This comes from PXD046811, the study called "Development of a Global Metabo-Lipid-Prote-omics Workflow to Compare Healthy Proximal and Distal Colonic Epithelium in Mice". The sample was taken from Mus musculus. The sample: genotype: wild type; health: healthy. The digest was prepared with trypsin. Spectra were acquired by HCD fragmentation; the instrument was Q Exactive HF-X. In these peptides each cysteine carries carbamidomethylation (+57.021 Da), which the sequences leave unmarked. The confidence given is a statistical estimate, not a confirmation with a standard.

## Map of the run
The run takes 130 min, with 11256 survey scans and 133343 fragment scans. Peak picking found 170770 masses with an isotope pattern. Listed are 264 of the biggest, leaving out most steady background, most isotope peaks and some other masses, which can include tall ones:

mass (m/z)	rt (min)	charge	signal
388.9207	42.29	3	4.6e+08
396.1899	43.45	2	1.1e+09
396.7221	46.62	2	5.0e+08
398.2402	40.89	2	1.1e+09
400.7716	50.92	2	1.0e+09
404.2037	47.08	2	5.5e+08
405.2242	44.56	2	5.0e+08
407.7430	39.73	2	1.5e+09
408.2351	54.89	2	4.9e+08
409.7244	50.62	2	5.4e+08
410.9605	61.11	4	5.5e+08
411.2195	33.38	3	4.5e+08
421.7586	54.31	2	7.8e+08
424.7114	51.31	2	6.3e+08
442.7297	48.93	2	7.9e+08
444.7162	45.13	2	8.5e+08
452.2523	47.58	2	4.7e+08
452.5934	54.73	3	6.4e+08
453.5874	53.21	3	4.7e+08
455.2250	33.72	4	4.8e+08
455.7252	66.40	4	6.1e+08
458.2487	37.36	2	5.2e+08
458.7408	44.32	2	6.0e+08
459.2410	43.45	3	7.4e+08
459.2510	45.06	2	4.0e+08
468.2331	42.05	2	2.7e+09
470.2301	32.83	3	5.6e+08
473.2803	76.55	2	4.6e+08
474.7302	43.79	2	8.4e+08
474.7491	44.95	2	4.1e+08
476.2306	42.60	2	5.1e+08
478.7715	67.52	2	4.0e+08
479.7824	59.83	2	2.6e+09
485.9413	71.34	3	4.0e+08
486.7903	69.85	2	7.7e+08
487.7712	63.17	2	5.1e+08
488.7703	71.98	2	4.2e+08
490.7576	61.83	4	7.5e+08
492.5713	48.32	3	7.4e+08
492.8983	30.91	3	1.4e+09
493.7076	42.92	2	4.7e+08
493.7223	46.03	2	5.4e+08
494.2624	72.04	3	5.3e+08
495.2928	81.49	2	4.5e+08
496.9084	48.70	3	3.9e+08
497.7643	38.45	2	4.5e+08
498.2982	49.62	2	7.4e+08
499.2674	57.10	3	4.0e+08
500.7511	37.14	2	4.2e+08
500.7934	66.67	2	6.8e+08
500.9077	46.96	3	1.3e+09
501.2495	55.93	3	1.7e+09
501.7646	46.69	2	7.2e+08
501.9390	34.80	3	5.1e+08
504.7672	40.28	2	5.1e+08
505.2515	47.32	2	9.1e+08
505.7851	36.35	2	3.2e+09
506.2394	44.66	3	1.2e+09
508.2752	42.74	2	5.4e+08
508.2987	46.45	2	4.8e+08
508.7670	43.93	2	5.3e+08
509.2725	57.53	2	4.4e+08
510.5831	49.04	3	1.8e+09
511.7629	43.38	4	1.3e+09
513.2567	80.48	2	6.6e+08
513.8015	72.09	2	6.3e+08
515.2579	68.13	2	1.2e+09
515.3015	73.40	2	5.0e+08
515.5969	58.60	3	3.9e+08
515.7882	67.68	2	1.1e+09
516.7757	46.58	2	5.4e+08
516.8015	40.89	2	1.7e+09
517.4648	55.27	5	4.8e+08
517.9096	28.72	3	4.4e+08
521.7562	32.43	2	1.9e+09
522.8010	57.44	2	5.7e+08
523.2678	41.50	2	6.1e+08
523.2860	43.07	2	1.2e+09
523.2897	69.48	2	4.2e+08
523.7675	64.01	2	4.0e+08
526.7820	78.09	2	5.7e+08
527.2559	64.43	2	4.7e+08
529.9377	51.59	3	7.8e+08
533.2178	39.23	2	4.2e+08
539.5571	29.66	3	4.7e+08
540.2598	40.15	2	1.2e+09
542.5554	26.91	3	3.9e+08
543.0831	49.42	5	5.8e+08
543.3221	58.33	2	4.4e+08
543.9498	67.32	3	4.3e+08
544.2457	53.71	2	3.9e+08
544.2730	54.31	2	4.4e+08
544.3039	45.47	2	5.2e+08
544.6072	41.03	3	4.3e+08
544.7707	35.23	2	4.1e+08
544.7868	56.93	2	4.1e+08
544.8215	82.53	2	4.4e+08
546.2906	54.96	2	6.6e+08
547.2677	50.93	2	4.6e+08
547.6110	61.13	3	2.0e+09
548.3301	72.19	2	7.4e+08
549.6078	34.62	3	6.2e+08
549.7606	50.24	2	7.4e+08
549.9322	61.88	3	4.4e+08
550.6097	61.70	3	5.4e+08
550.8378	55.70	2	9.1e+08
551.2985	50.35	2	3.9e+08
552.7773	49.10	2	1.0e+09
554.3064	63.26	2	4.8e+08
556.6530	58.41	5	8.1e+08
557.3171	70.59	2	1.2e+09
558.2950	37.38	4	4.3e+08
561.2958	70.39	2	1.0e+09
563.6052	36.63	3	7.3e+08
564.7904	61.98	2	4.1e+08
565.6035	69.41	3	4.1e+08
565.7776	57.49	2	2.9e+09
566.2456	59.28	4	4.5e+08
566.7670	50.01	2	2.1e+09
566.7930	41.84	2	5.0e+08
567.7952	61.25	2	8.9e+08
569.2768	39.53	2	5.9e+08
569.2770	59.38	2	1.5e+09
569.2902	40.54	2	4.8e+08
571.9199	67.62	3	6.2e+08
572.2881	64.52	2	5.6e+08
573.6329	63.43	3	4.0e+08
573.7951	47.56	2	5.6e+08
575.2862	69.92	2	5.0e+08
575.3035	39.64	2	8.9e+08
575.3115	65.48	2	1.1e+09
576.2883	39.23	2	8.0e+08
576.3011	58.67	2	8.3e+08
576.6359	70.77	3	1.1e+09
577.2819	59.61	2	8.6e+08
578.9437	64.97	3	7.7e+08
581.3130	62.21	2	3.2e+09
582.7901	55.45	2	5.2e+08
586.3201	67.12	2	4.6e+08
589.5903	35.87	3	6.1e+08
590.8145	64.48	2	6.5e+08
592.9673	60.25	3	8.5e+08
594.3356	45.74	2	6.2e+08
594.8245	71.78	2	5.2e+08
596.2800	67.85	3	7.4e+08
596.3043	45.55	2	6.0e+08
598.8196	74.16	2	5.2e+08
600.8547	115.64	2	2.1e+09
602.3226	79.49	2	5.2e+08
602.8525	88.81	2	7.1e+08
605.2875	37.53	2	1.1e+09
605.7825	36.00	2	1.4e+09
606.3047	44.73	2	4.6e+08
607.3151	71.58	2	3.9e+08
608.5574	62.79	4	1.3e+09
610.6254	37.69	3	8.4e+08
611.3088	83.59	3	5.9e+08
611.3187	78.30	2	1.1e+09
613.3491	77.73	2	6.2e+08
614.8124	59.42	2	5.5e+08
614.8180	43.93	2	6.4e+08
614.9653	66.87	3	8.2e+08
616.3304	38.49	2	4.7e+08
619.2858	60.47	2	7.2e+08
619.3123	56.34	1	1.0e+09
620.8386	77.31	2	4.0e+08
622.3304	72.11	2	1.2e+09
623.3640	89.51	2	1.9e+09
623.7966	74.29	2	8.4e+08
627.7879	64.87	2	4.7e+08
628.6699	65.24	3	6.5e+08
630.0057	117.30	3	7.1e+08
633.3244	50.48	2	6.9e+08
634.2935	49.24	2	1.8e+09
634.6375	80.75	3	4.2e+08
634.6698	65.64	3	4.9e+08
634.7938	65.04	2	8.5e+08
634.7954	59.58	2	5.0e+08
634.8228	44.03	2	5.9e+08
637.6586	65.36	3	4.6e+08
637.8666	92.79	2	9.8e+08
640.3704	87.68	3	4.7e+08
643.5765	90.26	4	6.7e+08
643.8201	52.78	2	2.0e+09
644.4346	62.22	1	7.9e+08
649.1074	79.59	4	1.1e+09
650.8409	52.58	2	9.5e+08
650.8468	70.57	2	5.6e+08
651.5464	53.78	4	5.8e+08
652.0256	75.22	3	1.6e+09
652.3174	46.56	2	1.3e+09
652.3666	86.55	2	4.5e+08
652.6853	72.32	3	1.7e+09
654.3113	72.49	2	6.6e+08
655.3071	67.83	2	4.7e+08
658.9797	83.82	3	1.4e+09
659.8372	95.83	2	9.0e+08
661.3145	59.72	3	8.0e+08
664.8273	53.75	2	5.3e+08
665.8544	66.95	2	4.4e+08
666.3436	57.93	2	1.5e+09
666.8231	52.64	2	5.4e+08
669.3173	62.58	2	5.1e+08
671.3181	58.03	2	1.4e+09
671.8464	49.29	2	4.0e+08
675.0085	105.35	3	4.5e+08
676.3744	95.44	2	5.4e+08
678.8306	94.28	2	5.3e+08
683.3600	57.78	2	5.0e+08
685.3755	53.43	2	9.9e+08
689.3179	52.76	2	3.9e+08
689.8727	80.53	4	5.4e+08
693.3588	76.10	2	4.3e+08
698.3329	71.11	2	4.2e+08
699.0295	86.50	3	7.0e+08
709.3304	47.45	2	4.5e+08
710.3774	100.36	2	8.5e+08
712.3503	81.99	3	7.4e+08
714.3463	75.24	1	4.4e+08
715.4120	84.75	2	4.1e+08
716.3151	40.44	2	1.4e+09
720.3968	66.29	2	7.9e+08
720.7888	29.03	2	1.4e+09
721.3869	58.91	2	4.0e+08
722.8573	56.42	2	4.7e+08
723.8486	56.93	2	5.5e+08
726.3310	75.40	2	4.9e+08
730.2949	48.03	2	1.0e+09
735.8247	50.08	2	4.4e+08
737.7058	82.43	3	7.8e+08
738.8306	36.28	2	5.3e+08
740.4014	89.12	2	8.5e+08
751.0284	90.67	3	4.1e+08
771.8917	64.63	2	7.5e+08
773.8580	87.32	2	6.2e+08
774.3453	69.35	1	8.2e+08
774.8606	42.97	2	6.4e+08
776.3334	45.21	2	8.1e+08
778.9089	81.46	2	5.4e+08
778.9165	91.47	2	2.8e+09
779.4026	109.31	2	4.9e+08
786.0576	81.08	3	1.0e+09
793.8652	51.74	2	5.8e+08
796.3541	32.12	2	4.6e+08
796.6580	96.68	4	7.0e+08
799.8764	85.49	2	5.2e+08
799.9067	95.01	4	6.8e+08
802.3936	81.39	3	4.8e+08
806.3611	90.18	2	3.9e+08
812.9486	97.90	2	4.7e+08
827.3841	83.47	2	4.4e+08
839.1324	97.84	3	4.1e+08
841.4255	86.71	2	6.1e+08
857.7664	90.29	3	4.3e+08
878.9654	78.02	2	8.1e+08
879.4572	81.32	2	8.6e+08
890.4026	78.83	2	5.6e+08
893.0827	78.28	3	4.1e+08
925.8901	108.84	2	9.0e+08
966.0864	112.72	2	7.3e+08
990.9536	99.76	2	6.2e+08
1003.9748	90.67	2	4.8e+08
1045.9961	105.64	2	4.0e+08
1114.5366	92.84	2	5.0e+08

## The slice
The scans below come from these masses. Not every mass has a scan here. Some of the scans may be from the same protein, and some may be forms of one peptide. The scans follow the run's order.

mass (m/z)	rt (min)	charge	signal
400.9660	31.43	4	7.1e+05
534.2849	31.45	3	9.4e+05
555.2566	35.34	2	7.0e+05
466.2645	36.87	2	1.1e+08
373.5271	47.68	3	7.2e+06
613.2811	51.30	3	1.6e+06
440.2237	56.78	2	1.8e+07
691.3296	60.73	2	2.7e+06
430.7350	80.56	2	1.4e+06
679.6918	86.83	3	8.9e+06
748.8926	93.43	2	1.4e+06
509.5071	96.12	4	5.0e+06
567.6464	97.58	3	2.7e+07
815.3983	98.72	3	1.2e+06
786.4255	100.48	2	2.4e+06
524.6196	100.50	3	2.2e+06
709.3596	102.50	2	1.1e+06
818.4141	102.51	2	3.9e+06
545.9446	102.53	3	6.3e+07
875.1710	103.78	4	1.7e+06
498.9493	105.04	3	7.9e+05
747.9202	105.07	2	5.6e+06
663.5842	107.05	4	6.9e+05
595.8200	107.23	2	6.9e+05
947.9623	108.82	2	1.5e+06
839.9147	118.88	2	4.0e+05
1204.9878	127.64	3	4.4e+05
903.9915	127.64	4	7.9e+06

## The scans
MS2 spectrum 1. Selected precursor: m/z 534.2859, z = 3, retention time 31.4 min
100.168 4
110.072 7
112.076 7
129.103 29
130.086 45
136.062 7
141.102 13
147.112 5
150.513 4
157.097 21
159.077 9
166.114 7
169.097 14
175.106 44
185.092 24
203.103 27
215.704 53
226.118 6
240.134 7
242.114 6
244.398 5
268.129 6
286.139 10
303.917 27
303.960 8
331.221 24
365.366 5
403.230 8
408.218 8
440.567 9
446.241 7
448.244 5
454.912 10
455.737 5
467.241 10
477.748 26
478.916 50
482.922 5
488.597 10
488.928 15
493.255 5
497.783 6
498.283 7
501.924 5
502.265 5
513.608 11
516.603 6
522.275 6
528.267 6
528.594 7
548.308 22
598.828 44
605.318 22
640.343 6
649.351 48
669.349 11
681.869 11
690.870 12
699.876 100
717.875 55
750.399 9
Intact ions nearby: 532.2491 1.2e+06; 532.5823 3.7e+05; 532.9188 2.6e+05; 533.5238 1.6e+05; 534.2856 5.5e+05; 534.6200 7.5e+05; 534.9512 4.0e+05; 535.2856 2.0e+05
Candidate sequences:
#1 TTTTTTVVGGHVDRR (0.99)
Peak annotations: [(331.221, "y2"), (166.114, "y2²⁺"), (446.241, "y3"), (448.244, "y8²⁺"), (497.783, "y9²⁺"), (548.308, "y10²⁺"), (598.828, "y11²⁺"), (649.351, "y12²⁺"), (699.876, "y13²⁺"), (750.399, "y14²⁺"), (203.103, "b2"), (640.343, "y12-H2O²⁺"), (690.870, "y13-H2O²⁺"), (185.092, "b2-H2O"), (286.139, "b3-H2O"), (175.106, "a2"), (129.103, "int. VG-CO"), (157.097, "int. VG"), (110.072, "immonium H"), (498.283, "y9²⁺+i")]

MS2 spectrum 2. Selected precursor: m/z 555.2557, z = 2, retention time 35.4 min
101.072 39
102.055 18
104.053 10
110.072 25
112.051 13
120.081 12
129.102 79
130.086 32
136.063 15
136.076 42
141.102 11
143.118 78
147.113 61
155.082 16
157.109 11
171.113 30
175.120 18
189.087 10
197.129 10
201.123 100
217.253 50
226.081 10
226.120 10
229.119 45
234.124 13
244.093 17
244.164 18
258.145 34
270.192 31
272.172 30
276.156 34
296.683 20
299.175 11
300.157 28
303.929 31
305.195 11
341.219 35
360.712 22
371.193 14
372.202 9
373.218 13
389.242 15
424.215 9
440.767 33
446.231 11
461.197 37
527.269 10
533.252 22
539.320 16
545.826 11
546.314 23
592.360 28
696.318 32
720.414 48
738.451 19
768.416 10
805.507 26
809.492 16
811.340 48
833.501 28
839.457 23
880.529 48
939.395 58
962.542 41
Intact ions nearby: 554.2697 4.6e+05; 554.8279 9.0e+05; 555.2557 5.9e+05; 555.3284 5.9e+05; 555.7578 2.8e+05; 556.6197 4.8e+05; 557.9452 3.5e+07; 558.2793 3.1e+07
Candidate sequences:
#1 AVQDYCTPR (0.99)
Peak annotations: [(175.120, "y1"), (272.172, "y2"), (373.218, "y3"), (533.252, "y4"), (696.318, "y5"), (811.340, "y6"), (939.395, "y7"), (171.113, "b2"), (299.175, "b3"), (157.109, "y1-H2O"), (461.197, "y7-H2O²⁺"), (143.118, "a2"), (101.072, "immonium Q"), (136.076, "immonium Y")]
Probable co-eluting peptide: RLPPQQIEK, 2+, precursor 554.83. Ions: y1 147.113, b2 270.192, y2 276.156, y3 389.242, b5 592.360, b6 720.414, b7 833.501, b8 962.542

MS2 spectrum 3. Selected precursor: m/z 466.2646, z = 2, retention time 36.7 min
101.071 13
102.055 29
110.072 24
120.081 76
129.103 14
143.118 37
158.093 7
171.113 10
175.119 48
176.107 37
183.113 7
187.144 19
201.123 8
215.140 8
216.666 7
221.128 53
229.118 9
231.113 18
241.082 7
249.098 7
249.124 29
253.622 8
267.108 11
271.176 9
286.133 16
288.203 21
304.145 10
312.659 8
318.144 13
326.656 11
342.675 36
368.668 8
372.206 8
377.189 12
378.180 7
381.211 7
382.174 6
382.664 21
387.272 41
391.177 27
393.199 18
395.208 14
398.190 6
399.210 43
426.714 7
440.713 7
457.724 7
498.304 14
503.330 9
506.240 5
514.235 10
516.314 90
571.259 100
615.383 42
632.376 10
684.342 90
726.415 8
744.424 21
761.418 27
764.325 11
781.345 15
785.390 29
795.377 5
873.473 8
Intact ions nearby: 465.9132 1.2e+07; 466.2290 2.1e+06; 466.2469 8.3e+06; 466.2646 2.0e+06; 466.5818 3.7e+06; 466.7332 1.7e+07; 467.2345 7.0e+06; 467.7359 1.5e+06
Candidate sequences:
#1 GIEESLKR (0.90)
Peak annotations: [(175.119, "y1"), (503.330, "y4"), (632.376, "y5"), (761.418, "y6"), (381.211, "y6²⁺"), (171.113, "b2"), (158.093, "y1-NH3"), (372.206, "y6-H2O²⁺"), (143.118, "a2"), (102.055, "immonium E")]
Probable co-eluting peptide: KEHQEEVEVLR, 3+, precursor 465.91. Ions: y2 288.203, y3 387.272, y4 516.314, y5 615.383, y6 744.424, b6 781.345, y7 873.473

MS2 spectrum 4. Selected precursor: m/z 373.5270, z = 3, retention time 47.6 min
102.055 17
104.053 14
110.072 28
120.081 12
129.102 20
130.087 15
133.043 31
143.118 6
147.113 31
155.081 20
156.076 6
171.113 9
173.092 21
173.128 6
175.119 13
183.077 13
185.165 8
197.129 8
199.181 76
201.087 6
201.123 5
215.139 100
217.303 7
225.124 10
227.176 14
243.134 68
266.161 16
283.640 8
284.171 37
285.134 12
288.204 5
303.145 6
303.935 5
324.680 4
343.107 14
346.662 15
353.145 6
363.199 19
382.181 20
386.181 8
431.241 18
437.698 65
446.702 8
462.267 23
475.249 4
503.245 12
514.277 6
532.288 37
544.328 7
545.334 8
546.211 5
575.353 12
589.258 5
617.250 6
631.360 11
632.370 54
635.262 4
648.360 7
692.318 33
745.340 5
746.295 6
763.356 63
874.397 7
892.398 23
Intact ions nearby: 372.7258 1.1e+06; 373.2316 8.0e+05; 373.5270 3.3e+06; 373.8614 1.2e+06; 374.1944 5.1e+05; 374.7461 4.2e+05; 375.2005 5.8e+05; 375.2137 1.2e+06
Candidate sequences:
#1 LLEACTFHK (0.99)
Peak annotations: [(147.113, "y1"), (284.171, "y2"), (431.241, "y3"), (532.288, "y4"), (692.318, "y5"), (346.662, "y5²⁺"), (763.356, "y6"), (382.181, "y6²⁺"), (892.398, "y7"), (446.702, "y7²⁺"), (503.245, "y8²⁺"), (227.176, "b2"), (129.102, "y1-H2O"), (130.087, "y1-NH3"), (266.161, "y2-H2O"), (514.277, "y4-H2O"), (745.340, "y6-H2O"), (437.698, "y7-H2O²⁺"), (199.181, "a2"), (173.092, "int. EA-CO"), (183.077, "int. EA-H2O"), (201.087, "int. EA"), (215.139, "int. LE-CO"), (225.124, "int. LE-H2O"), (243.134, "int. LE"), (285.134, "int. FH"), (386.181, "int. TFH"), (546.211, "int. CTFH"), (102.055, "immonium E"), (110.072, "immonium H"), (120.081, "immonium F"), (133.043, "immonium C(cam)")]

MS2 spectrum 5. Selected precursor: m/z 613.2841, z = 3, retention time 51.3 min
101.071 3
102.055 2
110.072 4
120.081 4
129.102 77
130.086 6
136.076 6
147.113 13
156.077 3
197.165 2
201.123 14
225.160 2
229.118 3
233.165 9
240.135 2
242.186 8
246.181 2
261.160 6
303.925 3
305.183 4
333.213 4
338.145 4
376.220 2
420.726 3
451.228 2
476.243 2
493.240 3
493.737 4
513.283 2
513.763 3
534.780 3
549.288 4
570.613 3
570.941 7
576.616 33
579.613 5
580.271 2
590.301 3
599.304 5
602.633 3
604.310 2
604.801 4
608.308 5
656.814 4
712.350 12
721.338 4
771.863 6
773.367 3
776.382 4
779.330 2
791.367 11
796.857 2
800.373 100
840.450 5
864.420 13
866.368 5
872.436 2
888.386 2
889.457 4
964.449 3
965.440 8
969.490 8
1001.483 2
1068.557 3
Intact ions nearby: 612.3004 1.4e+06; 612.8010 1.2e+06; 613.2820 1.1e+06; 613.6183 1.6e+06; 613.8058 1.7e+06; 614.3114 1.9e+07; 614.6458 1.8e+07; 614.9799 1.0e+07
Candidate sequences:
#1 DIQENYGQDYVHTQK (0.90)
Peak annotations: [(147.113, "y1"), (376.220, "y3"), (513.283, "y4"), (229.118, "b2"), (129.102, "y1-H2O"), (130.086, "y1-NH3"), (872.436, "y7-H2O"), (1001.483, "y8-NH3"), (796.857, "y13-NH3²⁺"), (201.123, "a2"), (101.071, "immonium Q"), (102.055, "immonium E"), (110.072, "immonium H"), (136.076, "immonium Y")]

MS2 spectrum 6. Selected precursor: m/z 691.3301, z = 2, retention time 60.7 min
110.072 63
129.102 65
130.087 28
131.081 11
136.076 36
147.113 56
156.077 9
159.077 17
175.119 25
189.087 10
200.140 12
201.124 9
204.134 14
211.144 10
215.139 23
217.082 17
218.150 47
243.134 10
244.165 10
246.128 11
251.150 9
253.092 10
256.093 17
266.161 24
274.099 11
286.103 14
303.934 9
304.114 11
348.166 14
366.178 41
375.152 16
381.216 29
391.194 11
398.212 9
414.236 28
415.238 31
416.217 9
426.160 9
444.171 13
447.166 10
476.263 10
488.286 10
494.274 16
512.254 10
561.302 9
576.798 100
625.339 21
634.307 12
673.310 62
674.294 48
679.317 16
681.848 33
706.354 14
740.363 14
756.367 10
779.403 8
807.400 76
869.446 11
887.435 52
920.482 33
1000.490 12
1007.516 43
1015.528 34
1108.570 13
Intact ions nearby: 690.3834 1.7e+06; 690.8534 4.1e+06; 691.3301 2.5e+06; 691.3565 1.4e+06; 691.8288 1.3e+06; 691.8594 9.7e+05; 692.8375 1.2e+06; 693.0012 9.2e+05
Candidate sequences:
#1 ASDTSITW[Dioxidation]NNLK (0.90)
Peak annotations: [(147.113, "y1"), (488.286, "y4"), (706.354, "y5"), (807.400, "y6"), (920.482, "y7"), (1007.516, "y8"), (1108.570, "y9"), (159.077, "b2"), (274.099, "b3"), (375.152, "b4"), (129.102, "y1-H2O"), (130.087, "y1-NH3"), (256.093, "b3-H2O"), (444.171, "b5-H2O"), (131.081, "a2"), (286.103, "int. SDT-H2O"), (304.114, "int. SDT"), (447.166, "int. W[Dioxidation]NN")]

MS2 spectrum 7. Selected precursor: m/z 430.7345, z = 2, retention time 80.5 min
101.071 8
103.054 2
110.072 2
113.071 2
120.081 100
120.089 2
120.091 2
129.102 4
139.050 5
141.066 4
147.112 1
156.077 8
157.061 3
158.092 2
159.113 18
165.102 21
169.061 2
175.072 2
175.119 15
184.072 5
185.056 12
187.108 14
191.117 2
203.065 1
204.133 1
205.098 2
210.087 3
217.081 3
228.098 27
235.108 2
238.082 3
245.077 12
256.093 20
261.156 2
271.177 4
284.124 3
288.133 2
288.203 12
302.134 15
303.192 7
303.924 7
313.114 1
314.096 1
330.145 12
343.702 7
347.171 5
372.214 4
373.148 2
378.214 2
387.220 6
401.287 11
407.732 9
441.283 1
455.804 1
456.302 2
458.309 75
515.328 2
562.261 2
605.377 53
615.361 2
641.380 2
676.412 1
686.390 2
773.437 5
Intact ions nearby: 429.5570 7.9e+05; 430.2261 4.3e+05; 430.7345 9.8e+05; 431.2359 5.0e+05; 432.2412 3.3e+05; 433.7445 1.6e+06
Candidate sequences:
#1 DS[Dehydrated]AFGLLR (0.45)
#2 D[Dehydrated]SAFGLLR (0.40)
Positional isomers that this scan does not fully resolve.
Peak annotations (best match): [(175.119, "y1"), (288.203, "y2"), (401.287, "y3"), (458.309, "y4"), (605.377, "y5"), (303.192, "y5²⁺"), (676.412, "y6"), (185.056, "b2"), (256.093, "b3"), (158.092, "y1-NH3"), (271.177, "y2-NH3"), (441.283, "y4-NH3"), (238.082, "b3-H2O"), (157.061, "a2"), (228.098, "a3"), (113.071, "int. S[Dehydrated]A-CO"), (141.066, "int. S[Dehydrated]A"), (205.098, "int. FG"), (288.133, "int. S[Dehydrated]AF"), (120.081, "immonium F")]

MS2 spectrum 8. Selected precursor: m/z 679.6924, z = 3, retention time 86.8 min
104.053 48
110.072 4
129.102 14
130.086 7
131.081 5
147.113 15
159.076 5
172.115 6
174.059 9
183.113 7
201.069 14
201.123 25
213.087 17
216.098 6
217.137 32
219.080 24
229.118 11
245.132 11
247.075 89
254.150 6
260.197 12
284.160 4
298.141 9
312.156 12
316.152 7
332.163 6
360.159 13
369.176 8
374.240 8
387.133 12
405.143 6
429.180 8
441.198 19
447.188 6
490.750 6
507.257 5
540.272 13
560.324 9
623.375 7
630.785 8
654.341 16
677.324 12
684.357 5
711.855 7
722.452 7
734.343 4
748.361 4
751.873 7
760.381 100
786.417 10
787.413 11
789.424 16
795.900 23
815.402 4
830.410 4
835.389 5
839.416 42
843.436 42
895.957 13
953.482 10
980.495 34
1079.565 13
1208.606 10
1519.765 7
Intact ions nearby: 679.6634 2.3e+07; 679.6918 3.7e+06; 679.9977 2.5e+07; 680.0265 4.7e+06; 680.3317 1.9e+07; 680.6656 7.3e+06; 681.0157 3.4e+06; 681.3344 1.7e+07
Candidate sequences:
#1 MLSQPLKDSDAEVYSIIK (0.90)
Peak annotations: [(147.113, "y1"), (260.197, "y2"), (623.375, "y5"), (722.452, "y6"), (684.357, "y12²⁺"), (789.424, "y14²⁺"), (245.132, "b2"), (332.163, "b3"), (129.102, "y1-H2O"), (130.086, "y1-NH3"), (217.137, "a2"), (104.053, "immonium M")]
Probable co-eluting peptide: MDISAPDVEVHGPEWNLK, 3+, precursor 679.66. Ions: b2 247.075, b3 360.159, y3 374.240, b4 447.188, y6 786.417, y7 843.436, y8 980.495, y9 1079.565, y10 1208.606

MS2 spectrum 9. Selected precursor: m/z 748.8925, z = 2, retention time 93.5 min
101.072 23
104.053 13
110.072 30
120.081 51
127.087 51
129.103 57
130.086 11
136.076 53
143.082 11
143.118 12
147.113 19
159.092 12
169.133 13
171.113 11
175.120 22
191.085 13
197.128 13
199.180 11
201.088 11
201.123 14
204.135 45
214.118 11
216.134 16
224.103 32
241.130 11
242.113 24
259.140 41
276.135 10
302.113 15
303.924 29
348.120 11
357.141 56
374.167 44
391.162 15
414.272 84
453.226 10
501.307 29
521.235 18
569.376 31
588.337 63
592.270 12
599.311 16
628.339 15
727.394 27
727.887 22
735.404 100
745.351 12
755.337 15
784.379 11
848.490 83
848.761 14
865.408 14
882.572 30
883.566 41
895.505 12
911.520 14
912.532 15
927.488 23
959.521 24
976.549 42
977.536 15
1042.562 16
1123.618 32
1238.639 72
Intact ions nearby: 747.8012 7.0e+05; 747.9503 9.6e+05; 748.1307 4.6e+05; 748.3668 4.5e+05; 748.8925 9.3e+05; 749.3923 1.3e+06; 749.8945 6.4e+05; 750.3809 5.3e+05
Candidate sequences:
#1 SK[Carbamyl]DFQLFSSPLGK (0.80)
#2 [Carbamyl]-SKDFQLFSSPLGK (0.10)
Positional isomers that this scan does not fully resolve.
Peak annotations (best match): [(147.113, "y1"), (204.135, "y2"), (414.272, "y4"), (501.307, "y5"), (588.337, "y6"), (735.404, "y7"), (848.490, "y8"), (976.549, "y9"), (1123.618, "y10"), (1238.639, "y11"), (259.140, "b2"), (374.167, "b3"), (521.235, "b4"), (129.103, "y1-H2O"), (130.086, "y1-NH3"), (959.521, "y9-NH3"), (241.130, "b2-H2O"), (242.113, "b2-NH3"), (357.141, "b3-NH3"), (745.351, "b6-NH3"), (143.118, "int. LG-CO"), (171.113, "int. LG"), (276.135, "int. FQ"), (391.162, "int. DFQ"), (101.072, "immonium Q"), (120.081, "immonium F")]

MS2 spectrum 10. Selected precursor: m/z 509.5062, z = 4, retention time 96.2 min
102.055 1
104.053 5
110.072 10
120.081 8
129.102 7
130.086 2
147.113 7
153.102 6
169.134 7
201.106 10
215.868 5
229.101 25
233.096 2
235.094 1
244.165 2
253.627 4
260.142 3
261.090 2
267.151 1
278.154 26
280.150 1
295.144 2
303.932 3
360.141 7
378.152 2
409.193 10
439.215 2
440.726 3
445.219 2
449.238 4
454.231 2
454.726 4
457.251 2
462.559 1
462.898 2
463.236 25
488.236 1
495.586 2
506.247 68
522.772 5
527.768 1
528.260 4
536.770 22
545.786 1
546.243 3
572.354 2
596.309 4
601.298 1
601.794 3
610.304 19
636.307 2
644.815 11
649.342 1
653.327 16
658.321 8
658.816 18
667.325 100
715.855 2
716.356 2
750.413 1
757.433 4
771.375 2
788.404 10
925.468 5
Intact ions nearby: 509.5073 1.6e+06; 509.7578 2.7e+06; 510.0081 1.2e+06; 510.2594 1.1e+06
Candidate sequences:
#1 QDRFAGLHFFNPVPMMK (0.99)
Peak annotations: [(147.113, "y1"), (278.154, "y2"), (409.193, "y3"), (506.247, "y4"), (253.627, "y4²⁺"), (454.231, "y11³⁺"), (788.404, "b7"), (925.468, "b8"), (463.236, "b8²⁺"), (536.770, "b9²⁺"), (610.304, "b10²⁺"), (667.325, "b11²⁺"), (445.219, "b11³⁺"), (715.855, "b12²⁺"), (129.102, "y1-H2O"), (130.086, "y1-NH3"), (260.142, "y2-H2O"), (488.236, "y4-H2O"), (771.375, "b7-NH3"), (454.726, "b8-NH3²⁺"), (527.768, "b9-H2O²⁺"), (528.260, "b9-NH3²⁺"), (601.298, "b10-H2O²⁺"), (601.794, "b10-NH3²⁺"), (658.321, "b11-H2O²⁺"), (658.816, "b11-NH3²⁺"), (201.106, "int. PM-CO"), (229.101, "int. PM"), (267.151, "int. FF-CO"), (295.144, "int. FF"), (360.141, "int. PMM"), (546.243, "int. HFFN"), (104.053, "immonium M"), (110.072, "immonium H"), (120.081, "immonium F"), (716.356, "b12²⁺+i")]

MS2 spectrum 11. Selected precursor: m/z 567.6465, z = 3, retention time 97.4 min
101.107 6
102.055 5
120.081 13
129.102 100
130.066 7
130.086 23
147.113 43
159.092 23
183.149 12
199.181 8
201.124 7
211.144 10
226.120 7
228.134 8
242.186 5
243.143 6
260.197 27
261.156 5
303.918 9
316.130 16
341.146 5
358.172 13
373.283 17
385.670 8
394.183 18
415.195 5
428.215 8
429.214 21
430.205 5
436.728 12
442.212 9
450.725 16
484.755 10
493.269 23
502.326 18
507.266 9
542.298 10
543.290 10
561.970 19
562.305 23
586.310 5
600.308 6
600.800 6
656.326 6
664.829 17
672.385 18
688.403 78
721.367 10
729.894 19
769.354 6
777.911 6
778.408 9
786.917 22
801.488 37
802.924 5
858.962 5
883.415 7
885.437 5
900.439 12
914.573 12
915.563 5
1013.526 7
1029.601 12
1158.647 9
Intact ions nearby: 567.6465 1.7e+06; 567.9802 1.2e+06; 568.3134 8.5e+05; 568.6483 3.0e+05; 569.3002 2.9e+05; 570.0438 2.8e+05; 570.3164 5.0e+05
Candidate sequences:
#1 KNN[Deamidated]GKEDLIWEILK (0.99)
Peak annotations: [(147.113, "y1"), (260.197, "y2"), (373.283, "y3"), (502.326, "y4"), (688.403, "y5"), (801.488, "y6"), (914.573, "y7"), (1029.601, "y8"), (1158.647, "y9"), (672.385, "y11²⁺"), (729.894, "y12²⁺"), (786.917, "y13²⁺"), (243.143, "b2"), (358.172, "b3"), (415.195, "b4"), (543.290, "b5"), (394.183, "b7²⁺"), (900.439, "b8"), (450.725, "b8²⁺"), (1013.526, "b9"), (507.266, "b9²⁺"), (600.308, "b10²⁺"), (664.829, "b11²⁺"), (721.367, "b12²⁺"), (777.911, "b13²⁺"), (129.102, "y1-H2O"), (130.086, "y1-NH3"), (242.186, "y2-H2O"), (778.408, "y13-NH3²⁺"), (226.120, "b2-NH3"), (341.146, "b3-NH3"), (769.354, "b7-H2O"), (385.670, "b7-NH3²⁺"), (883.415, "b8-NH3"), (442.212, "b8-NH3²⁺"), (101.107, "a1"), (561.970, "parent-NH3³⁺"), (316.130, "int. WE"), (429.214, "int. IWE"), (542.298, "int. LIWE"), (102.055, "immonium E"), (159.092, "immonium W"), (562.305, "parent-NH3³⁺+i")]

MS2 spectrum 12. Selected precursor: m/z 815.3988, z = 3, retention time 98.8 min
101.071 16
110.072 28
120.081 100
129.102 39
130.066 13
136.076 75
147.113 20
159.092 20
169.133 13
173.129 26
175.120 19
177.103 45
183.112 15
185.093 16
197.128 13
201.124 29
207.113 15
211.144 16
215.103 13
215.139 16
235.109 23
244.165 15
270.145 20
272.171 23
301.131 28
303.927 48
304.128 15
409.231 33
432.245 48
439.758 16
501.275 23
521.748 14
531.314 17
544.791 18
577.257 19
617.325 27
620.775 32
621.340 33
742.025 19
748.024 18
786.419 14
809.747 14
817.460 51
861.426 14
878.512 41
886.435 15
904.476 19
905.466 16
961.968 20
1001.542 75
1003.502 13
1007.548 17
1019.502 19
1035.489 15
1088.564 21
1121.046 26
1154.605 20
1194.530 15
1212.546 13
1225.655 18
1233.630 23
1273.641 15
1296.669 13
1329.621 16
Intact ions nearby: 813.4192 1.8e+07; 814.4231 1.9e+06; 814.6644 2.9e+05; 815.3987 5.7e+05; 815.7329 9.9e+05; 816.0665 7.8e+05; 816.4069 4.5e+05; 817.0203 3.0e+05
Candidate sequences:
#1 LSSSFSNFDYAAFEPHIVPSTK (0.99)
Peak annotations: [(147.113, "y1"), (432.245, "y4"), (531.314, "y5"), (878.512, "y8"), (439.758, "y8²⁺"), (1007.548, "y9"), (1154.605, "y10"), (1225.655, "y11"), (1296.669, "y12"), (861.426, "y15²⁺"), (961.968, "y17²⁺"), (1035.489, "y18²⁺"), (201.124, "b2"), (129.102, "y1-H2O"), (159.092, "y3-H2O²⁺"), (183.112, "b2-H2O"), (270.145, "b3-H2O"), (173.129, "a2"), (110.072, "immonium H"), (120.081, "immonium F"), (136.076, "immonium Y")]

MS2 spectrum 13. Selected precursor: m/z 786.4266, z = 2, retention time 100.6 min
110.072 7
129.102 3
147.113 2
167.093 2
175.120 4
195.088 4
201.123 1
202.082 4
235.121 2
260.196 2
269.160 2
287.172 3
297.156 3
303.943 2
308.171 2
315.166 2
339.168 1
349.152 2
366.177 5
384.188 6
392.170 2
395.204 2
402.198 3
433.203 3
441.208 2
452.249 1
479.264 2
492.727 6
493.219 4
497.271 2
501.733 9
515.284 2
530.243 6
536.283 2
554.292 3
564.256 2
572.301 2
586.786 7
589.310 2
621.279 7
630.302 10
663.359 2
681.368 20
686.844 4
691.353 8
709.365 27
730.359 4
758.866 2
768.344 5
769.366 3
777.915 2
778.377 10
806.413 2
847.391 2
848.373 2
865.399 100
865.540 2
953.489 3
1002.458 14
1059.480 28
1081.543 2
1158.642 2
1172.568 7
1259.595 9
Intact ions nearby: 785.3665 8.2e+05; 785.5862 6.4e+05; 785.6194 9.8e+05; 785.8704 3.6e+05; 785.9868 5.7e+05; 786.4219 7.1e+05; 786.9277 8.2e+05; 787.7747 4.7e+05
Against scan 11, this peptide measures about 129.08 Da lighter. Shared peaks include scan 11's y1, y2 and y9.
Candidate sequences:
#1 NNGKEDLIWEILK (0.90)
Peak annotations: [(147.113, "y1"), (260.196, "y2"), (1158.642, "y9"), (129.102, "y1-H2O"), (777.915, "parent-NH3²⁺")]

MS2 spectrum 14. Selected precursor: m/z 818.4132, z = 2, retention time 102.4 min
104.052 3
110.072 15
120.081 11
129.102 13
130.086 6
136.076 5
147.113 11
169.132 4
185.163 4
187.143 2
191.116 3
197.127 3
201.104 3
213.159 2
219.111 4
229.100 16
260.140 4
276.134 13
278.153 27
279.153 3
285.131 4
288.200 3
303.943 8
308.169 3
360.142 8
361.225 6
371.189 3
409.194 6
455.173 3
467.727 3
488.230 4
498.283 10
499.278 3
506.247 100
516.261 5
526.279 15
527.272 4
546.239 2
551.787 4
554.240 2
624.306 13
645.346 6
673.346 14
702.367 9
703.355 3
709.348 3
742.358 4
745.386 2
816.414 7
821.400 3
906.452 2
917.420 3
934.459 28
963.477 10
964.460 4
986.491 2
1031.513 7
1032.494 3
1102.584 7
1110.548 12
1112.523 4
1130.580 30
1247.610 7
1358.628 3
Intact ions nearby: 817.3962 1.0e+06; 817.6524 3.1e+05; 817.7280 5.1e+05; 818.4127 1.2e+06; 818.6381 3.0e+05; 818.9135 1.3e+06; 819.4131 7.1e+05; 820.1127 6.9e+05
Against scan 10, this peptide measures about 399.18 Da lighter. The peaks in common include that scan's y1, y2, y3 and y4. Moved by the same mass, divided by the ion's charge: scan 10's b8 to 526.279 (b5 here), b12²⁺ to 516.261 (b9²⁺ here).
Candidate sequences:
#1 FAGLHFFNPVPMMK (0.99)
Peak annotations: [(147.113, "y1"), (278.153, "y2"), (409.194, "y3"), (506.247, "y4"), (702.367, "y6"), (816.414, "y7"), (963.477, "y8"), (1110.548, "y9"), (1247.610, "y10"), (624.306, "y10²⁺"), (219.111, "b2"), (276.134, "b3"), (526.279, "b5"), (673.346, "b6"), (934.459, "b8"), (1031.513, "b9"), (516.261, "b9²⁺"), (1130.580, "b10"), (129.102, "y1-H2O"), (130.086, "y1-NH3"), (201.104, "b2-H2O"), (191.116, "a2"), (498.283, "a5"), (1102.584, "a10"), (169.132, "int. PV-CO"), (197.127, "int. PV"), (229.100, "int. PM"), (308.169, "int. GLH"), (360.142, "int. PMM"), (104.052, "immonium M"), (110.072, "immonium H"), (120.081, "immonium F")]

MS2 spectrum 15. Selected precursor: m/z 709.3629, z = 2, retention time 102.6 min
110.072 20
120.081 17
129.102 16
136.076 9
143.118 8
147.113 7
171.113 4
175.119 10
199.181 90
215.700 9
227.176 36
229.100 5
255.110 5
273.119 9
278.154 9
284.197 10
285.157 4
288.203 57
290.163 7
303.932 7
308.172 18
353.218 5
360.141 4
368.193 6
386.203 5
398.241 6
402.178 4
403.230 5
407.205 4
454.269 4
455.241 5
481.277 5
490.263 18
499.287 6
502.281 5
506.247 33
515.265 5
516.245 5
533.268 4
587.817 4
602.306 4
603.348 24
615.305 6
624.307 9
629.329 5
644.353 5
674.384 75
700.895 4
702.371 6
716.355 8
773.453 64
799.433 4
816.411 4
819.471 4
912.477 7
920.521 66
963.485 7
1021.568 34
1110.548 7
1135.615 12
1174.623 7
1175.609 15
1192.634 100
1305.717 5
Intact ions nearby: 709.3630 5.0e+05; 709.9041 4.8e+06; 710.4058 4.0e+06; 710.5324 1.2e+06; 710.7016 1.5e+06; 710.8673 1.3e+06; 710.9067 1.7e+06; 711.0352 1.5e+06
Relative to scan 14, the neutral mass is about 218.10 Da lighter. The two peak together, so the shorter may have broken off the longer in the ion source. Recurring here: scan 14's y1, y2, y4, y6, y7, y8, y9 and y10²⁺. Shifted by that mass, divided by the ion's charge: scan 14's b5 to 308.172 (b3 here), b6 to 455.241 (b4 here), b8 to 716.355 (b6 here), b9²⁺ to 407.205 (b7²⁺ here), b10 to 912.477 (b8 here).
Candidate sequences:
#1 GLHFFNPVPMMK (0.99)
Peak annotations: [(147.113, "y1"), (278.154, "y2"), (506.247, "y4"), (702.371, "y6"), (816.411, "y7"), (963.485, "y8"), (1110.548, "y9"), (624.307, "y10²⁺"), (171.113, "b2"), (308.172, "b3"), (455.241, "b4"), (602.306, "b5"), (716.355, "b6"), (407.205, "b7²⁺"), (912.477, "b8"), (129.102, "y1-H2O"), (290.163, "b3-H2O"), (143.118, "a2"), (110.072, "immonium H"), (120.081, "immonium F")]

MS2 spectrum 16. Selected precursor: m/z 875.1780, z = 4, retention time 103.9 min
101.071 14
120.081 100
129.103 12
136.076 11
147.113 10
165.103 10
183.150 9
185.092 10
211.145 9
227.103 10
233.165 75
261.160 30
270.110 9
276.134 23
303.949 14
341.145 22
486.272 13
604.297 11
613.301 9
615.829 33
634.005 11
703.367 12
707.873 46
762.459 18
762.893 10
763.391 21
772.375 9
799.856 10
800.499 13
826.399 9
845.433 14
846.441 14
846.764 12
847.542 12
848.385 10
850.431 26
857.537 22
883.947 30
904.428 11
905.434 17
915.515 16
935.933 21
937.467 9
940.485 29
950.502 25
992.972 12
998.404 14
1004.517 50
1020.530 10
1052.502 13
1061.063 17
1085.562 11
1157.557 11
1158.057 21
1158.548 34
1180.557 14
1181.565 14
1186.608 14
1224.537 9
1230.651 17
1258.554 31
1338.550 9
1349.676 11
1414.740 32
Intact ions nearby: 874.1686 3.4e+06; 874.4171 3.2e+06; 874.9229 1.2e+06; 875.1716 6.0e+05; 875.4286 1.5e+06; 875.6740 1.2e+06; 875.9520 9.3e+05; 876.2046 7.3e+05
Candidate sequences:
#1 FILDGWHEMEPENPLFQPSPSMN[Deamidated]NLVAQKK (0.85)
Peak annotations: [(147.113, "y1"), (800.499, "y7"), (1230.651, "y11"), (615.829, "y11²⁺"), (1414.740, "y13"), (707.873, "y13²⁺"), (845.433, "y15²⁺"), (950.502, "y17²⁺"), (634.005, "y17³⁺"), (261.160, "b2"), (1258.554, "b10"), (799.856, "b13²⁺"), (848.385, "b14²⁺"), (129.103, "y1-H2O"), (762.893, "y14-H2O²⁺"), (763.391, "y14-NH3²⁺"), (233.165, "a2"), (183.150, "int. PL-CO"), (185.092, "int. PS"), (211.145, "int. PL"), (227.103, "int. EP"), (276.134, "int. FQ"), (341.145, "int. PEN"), (486.272, "int. PLFQ"), (101.071, "immonium Q"), (120.081, "immonium F")]

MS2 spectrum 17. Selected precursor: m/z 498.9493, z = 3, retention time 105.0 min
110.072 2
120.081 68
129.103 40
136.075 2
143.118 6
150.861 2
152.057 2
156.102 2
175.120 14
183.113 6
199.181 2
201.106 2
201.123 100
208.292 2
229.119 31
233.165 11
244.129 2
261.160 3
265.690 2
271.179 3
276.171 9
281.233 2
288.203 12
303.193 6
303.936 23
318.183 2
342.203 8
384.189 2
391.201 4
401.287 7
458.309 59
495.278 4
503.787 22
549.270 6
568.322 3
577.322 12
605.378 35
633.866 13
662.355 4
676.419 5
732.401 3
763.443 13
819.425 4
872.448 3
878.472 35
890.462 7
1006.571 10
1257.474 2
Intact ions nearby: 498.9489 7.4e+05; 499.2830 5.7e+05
Candidate sequences:
#1 DLLFKDSAFGLLR (0.99)
Peak annotations: [(175.120, "y1"), (288.203, "y2"), (401.287, "y3"), (458.309, "y4"), (605.378, "y5"), (303.193, "y5²⁺"), (676.419, "y6"), (763.443, "y7"), (878.472, "y8"), (1006.571, "y9"), (503.787, "y9²⁺"), (577.322, "y10²⁺"), (633.866, "y11²⁺"), (229.119, "b2"), (342.203, "b3"), (732.401, "b6"), (819.425, "b7"), (890.462, "b8"), (271.179, "y2-NH3"), (495.278, "y9-NH3²⁺"), (568.322, "y10-H2O²⁺"), (872.448, "b8-H2O"), (201.123, "a2"), (233.165, "int. LF-CO"), (244.129, "int. KD"), (261.160, "int. LF"), (276.171, "int. FK"), (318.183, "int. FGL"), (391.201, "int. FKD"), (120.081, "immonium F")]

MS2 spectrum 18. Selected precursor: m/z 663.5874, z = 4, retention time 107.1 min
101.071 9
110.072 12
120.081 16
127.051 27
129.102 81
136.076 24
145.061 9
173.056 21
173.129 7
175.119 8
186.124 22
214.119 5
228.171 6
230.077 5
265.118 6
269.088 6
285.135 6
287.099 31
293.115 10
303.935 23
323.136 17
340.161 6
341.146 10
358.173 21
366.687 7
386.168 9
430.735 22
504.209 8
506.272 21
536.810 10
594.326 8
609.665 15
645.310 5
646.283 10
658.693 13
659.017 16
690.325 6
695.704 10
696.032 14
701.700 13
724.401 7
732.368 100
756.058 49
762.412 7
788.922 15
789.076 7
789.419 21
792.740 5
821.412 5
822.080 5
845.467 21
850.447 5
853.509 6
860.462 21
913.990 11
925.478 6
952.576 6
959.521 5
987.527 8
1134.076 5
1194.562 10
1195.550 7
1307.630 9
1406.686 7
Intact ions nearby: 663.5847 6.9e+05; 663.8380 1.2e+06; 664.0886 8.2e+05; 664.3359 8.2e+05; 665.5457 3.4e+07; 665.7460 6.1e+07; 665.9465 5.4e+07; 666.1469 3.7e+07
Candidate sequences:
#1 GDNVYEFHLEFLDLVKPEPAYR (0.99)
Peak annotations: [(175.119, "y1"), (506.272, "y4"), (732.368, "y6"), (366.687, "y6²⁺"), (860.462, "y7"), (430.735, "y7²⁺"), (959.521, "y8"), (536.810, "y9²⁺"), (594.326, "y10²⁺"), (724.401, "y12²⁺"), (788.922, "y13²⁺"), (845.467, "y14²⁺"), (913.990, "y15²⁺"), (609.665, "y15³⁺"), (987.527, "y16²⁺"), (658.693, "y16³⁺"), (701.700, "y17³⁺"), (756.058, "y18³⁺"), (789.076, "y19³⁺"), (173.056, "b2"), (287.099, "b3"), (386.168, "b4"), (358.173, "y6-NH3²⁺"), (269.088, "b3-H2O"), (145.061, "a2"), (186.124, "int. NV-CO"), (214.119, "int. NV"), (228.171, "int. VK"), (230.077, "int. DN"), (265.118, "int. YE-CO"), (285.135, "int. FH"), (293.115, "int. YE"), (110.072, "immonium H"), (120.081, "immonium F"), (136.076, "immonium Y"), (789.419, "y13²⁺+i")]

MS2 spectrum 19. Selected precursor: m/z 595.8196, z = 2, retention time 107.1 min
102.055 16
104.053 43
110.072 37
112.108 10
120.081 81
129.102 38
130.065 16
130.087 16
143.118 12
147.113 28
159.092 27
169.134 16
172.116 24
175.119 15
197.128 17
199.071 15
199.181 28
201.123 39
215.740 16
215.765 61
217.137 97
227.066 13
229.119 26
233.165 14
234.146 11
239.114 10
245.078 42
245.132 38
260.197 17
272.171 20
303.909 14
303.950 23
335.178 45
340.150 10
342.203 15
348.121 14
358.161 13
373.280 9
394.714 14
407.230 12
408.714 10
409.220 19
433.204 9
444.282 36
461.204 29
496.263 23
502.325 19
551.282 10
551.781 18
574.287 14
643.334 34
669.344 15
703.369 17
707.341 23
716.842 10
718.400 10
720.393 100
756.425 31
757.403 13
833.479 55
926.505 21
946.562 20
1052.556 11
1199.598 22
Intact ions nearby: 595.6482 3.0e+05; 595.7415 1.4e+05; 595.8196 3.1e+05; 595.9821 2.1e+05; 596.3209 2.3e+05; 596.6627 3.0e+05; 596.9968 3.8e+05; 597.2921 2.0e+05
Compared with scan 11, this peptide measures about 510.29 Da lighter. The peaks in common include scan 11's y1, y2, y3 and y4.
Candidate sequences:
#1 EDLIW[Dioxidation]EILK (0.90)
Peak annotations: [(147.113, "y1"), (260.197, "y2"), (373.280, "y3"), (502.325, "y4"), (720.393, "y5"), (833.479, "y6"), (946.562, "y7"), (245.078, "b2"), (358.161, "b3"), (129.102, "y1-H2O"), (130.087, "y1-NH3"), (703.369, "y5-NH3"), (227.066, "b2-H2O"), (340.150, "b3-H2O"), (102.055, "a1"), (342.203, "int. DLI"), (461.204, "int. IW[Dioxidation]E"), (574.287, "int. LIW[Dioxidation]E"), (159.092, "immonium W")]

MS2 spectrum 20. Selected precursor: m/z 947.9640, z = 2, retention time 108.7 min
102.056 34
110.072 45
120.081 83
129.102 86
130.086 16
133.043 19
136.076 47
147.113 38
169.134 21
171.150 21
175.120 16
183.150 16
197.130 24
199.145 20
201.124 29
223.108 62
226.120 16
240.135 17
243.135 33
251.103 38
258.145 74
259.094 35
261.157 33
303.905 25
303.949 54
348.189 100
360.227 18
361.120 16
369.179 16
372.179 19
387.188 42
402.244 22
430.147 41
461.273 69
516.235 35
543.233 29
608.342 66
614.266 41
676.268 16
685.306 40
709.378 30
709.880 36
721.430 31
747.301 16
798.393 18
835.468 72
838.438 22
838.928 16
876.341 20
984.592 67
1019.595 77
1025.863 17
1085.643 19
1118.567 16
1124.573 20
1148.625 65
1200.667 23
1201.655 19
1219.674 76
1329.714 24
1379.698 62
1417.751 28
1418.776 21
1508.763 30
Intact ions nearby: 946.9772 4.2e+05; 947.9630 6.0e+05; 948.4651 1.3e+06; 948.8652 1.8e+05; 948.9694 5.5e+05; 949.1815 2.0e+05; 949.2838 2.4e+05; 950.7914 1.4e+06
Candidate sequences:
#1 SGLEECAEALNLFLSNK (0.99)
Peak annotations: [(147.113, "y1"), (261.157, "y2"), (348.189, "y3"), (461.273, "y4"), (608.342, "y5"), (721.430, "y6"), (835.468, "y7"), (1019.595, "y9"), (1148.625, "y10"), (1219.674, "y11"), (1379.698, "y12"), (1508.763, "y13"), (258.145, "b3"), (387.188, "b4"), (516.235, "b5"), (676.268, "b6"), (747.301, "b7"), (876.341, "b8"), (129.102, "y1-H2O"), (130.086, "y1-NH3"), (1201.655, "y11-H2O"), (240.135, "b3-H2O"), (369.179, "b4-H2O"), (201.124, "int. LS"), (243.135, "int. LE"), (259.094, "int. EE"), (361.120, "int. ECA"), (372.179, "int. LEE"), (102.056, "immonium E"), (120.081, "immonium F"), (133.043, "immonium C(cam)")]

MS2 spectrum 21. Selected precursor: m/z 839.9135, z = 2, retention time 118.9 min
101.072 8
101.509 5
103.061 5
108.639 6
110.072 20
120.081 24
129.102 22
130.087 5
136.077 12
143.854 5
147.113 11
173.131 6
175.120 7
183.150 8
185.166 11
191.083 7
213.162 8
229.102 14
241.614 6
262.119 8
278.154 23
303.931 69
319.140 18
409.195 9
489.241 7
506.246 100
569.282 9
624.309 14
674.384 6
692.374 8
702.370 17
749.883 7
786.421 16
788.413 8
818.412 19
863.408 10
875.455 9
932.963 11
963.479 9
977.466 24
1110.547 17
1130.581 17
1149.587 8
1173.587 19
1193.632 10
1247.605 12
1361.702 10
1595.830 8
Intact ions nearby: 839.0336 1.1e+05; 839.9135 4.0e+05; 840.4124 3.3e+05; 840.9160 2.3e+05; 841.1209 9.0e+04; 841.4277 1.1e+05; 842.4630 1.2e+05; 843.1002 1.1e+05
Against scan 14, this peptide measures about 43.00 Da heavier. Recurring here: that scan's y2, y3, y4, y6, y8, y9, y10 and y10²⁺. Shifted by that mass: that scan's b2 to 262.119, b3 to 319.140, b5 to 569.282, b8 to 977.466, b10 to 1173.587.
Candidate sequences:
#1 [Carbamyl]-FAGLHFFNPVPMMK (0.85)
Peak annotations: [(147.113, "y1"), (278.154, "y2"), (409.195, "y3"), (506.246, "y4"), (702.370, "y6"), (963.479, "y8"), (1110.547, "y9"), (1247.605, "y10"), (624.309, "y10²⁺"), (191.083, "b1"), (262.119, "b2"), (319.140, "b3"), (569.282, "b5"), (977.466, "b8"), (489.241, "b8²⁺"), (1173.587, "b10"), (129.102, "y1-H2O"), (130.087, "y1-NH3"), (229.102, "int. PM"), (110.072, "immonium H"), (120.081, "immonium F")]

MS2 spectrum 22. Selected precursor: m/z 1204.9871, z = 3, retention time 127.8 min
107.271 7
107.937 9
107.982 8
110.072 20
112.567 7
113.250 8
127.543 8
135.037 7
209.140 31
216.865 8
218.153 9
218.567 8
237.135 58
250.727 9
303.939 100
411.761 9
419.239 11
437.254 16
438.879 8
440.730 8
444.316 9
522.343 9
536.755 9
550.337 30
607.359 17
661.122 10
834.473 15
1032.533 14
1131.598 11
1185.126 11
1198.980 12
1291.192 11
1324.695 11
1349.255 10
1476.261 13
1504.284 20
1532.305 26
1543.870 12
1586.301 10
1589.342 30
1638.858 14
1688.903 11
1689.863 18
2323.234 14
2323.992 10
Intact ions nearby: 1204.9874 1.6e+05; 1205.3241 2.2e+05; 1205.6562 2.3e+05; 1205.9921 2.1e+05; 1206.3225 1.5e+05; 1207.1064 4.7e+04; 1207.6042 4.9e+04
Candidate sequences:
#1 HVTVIGGGLMGAGIAQVAAATGHTVVLVDQTEDILAK (0.90)
Peak annotations: [(218.153, "y2"), (444.316, "y4"), (1032.533, "y9"), (1131.598, "y10"), (1543.870, "y14"), (1324.695, "y27²⁺"), (1532.305, "y32²⁺"), (1688.903, "y35²⁺"), (237.135, "b2"), (437.254, "b4"), (550.337, "b5"), (607.359, "b6"), (834.473, "b9"), (1185.126, "b26²⁺"), (419.239, "b4-H2O"), (1689.863, "b35-NH3²⁺"), (209.140, "a2"), (522.343, "a5"), (1198.980, "parent-H2O³⁺"), (110.072, "immonium H")]

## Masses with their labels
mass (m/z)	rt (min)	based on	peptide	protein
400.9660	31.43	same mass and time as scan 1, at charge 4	TTTTTTVVGGHVDRR	Crybg2
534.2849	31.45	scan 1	TTTTTTVVGGHVDRR	Crybg2
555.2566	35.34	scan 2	AVQDYCTPR	Crybg2
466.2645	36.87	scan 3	GIEESLKR	Hadh
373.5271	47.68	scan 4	LLEACTFHK	Tf
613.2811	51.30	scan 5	DIQENYGQDYVHTQK	Hsd17b2
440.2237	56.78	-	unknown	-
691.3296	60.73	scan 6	ASDTSITW[Dioxidation]NNLK	Tf
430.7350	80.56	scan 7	DS[Dehydrated]AFGLLR (site uncertain)	Tf
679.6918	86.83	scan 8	MLSQPLKDSDAEVYSIIK	Shmt1
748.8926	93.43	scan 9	SK[Carbamyl]DFQLFSSPLGK (site uncertain)	Tf
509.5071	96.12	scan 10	QDRFAGLHFFNPVPMMK	Hadh
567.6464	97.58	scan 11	KNN[Deamidated]GKEDLIWEILK	Tf
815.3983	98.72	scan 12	LSSSFSNFDYAAFEPHIVPSTK	Surf2
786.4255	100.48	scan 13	NNGKEDLIWEILK	Tf
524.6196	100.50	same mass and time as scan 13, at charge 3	NNGKEDLIWEILK	Tf
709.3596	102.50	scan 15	GLHFFNPVPMMK	Hadh
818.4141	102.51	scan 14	FAGLHFFNPVPMMK	Hadh
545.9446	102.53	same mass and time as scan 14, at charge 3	FAGLHFFNPVPMMK	Hadh
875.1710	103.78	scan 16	FILDGWHEMEPENPLFQPSPSMN[Deamidated]NLVAQKK	Hadh
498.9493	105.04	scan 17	DLLFKDSAFGLLR	Tf
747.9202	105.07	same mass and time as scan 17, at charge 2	DLLFKDSAFGLLR	Tf
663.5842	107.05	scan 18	GDNVYEFHLEFLDLVKPEPAYR	Hacd3
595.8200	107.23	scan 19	EDLIW[Dioxidation]EILK	Tf
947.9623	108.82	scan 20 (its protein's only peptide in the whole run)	SGLEECAEALNLFLSNK	Ttc39b (rests on one peptide)
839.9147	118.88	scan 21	[Carbamyl]-FAGLHFFNPVPMMK	Hadh
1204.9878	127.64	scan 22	HVTVIGGGLMGAGIAQVAAATGHTVVLVDQTEDILAK	Hadh
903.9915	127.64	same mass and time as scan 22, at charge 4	HVTVIGGGLMGAGIAQVAAATGHTVVLVDQTEDILAK	Hadh

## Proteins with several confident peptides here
- Scans 1 and 2: 2 peptides of Crystallin beta-gamma domain containing 2 (Crybg2, A0A2I3BQG2). These scans cover residues 487-501 and 1230-1238 of its 1825 residues.
- Scans 3, 10, 14, 15, 16, 21 and 22: 6 peptides of Hydroxyacyl-coenzyme A dehydrogenase, mitochondrial (Hadh, Q61425). These scans cover residues 29-65, 69-76, 163-179 and 272-301 of its 314 residues.
- Scans 4, 6, 7, 9, 11, 13, 17 and 19: 8 peptides of Serotransferrin (Tf, Q921I1). These scans cover residues 274-287, 298-323, 456-467 and 688-696 of its 697 residues.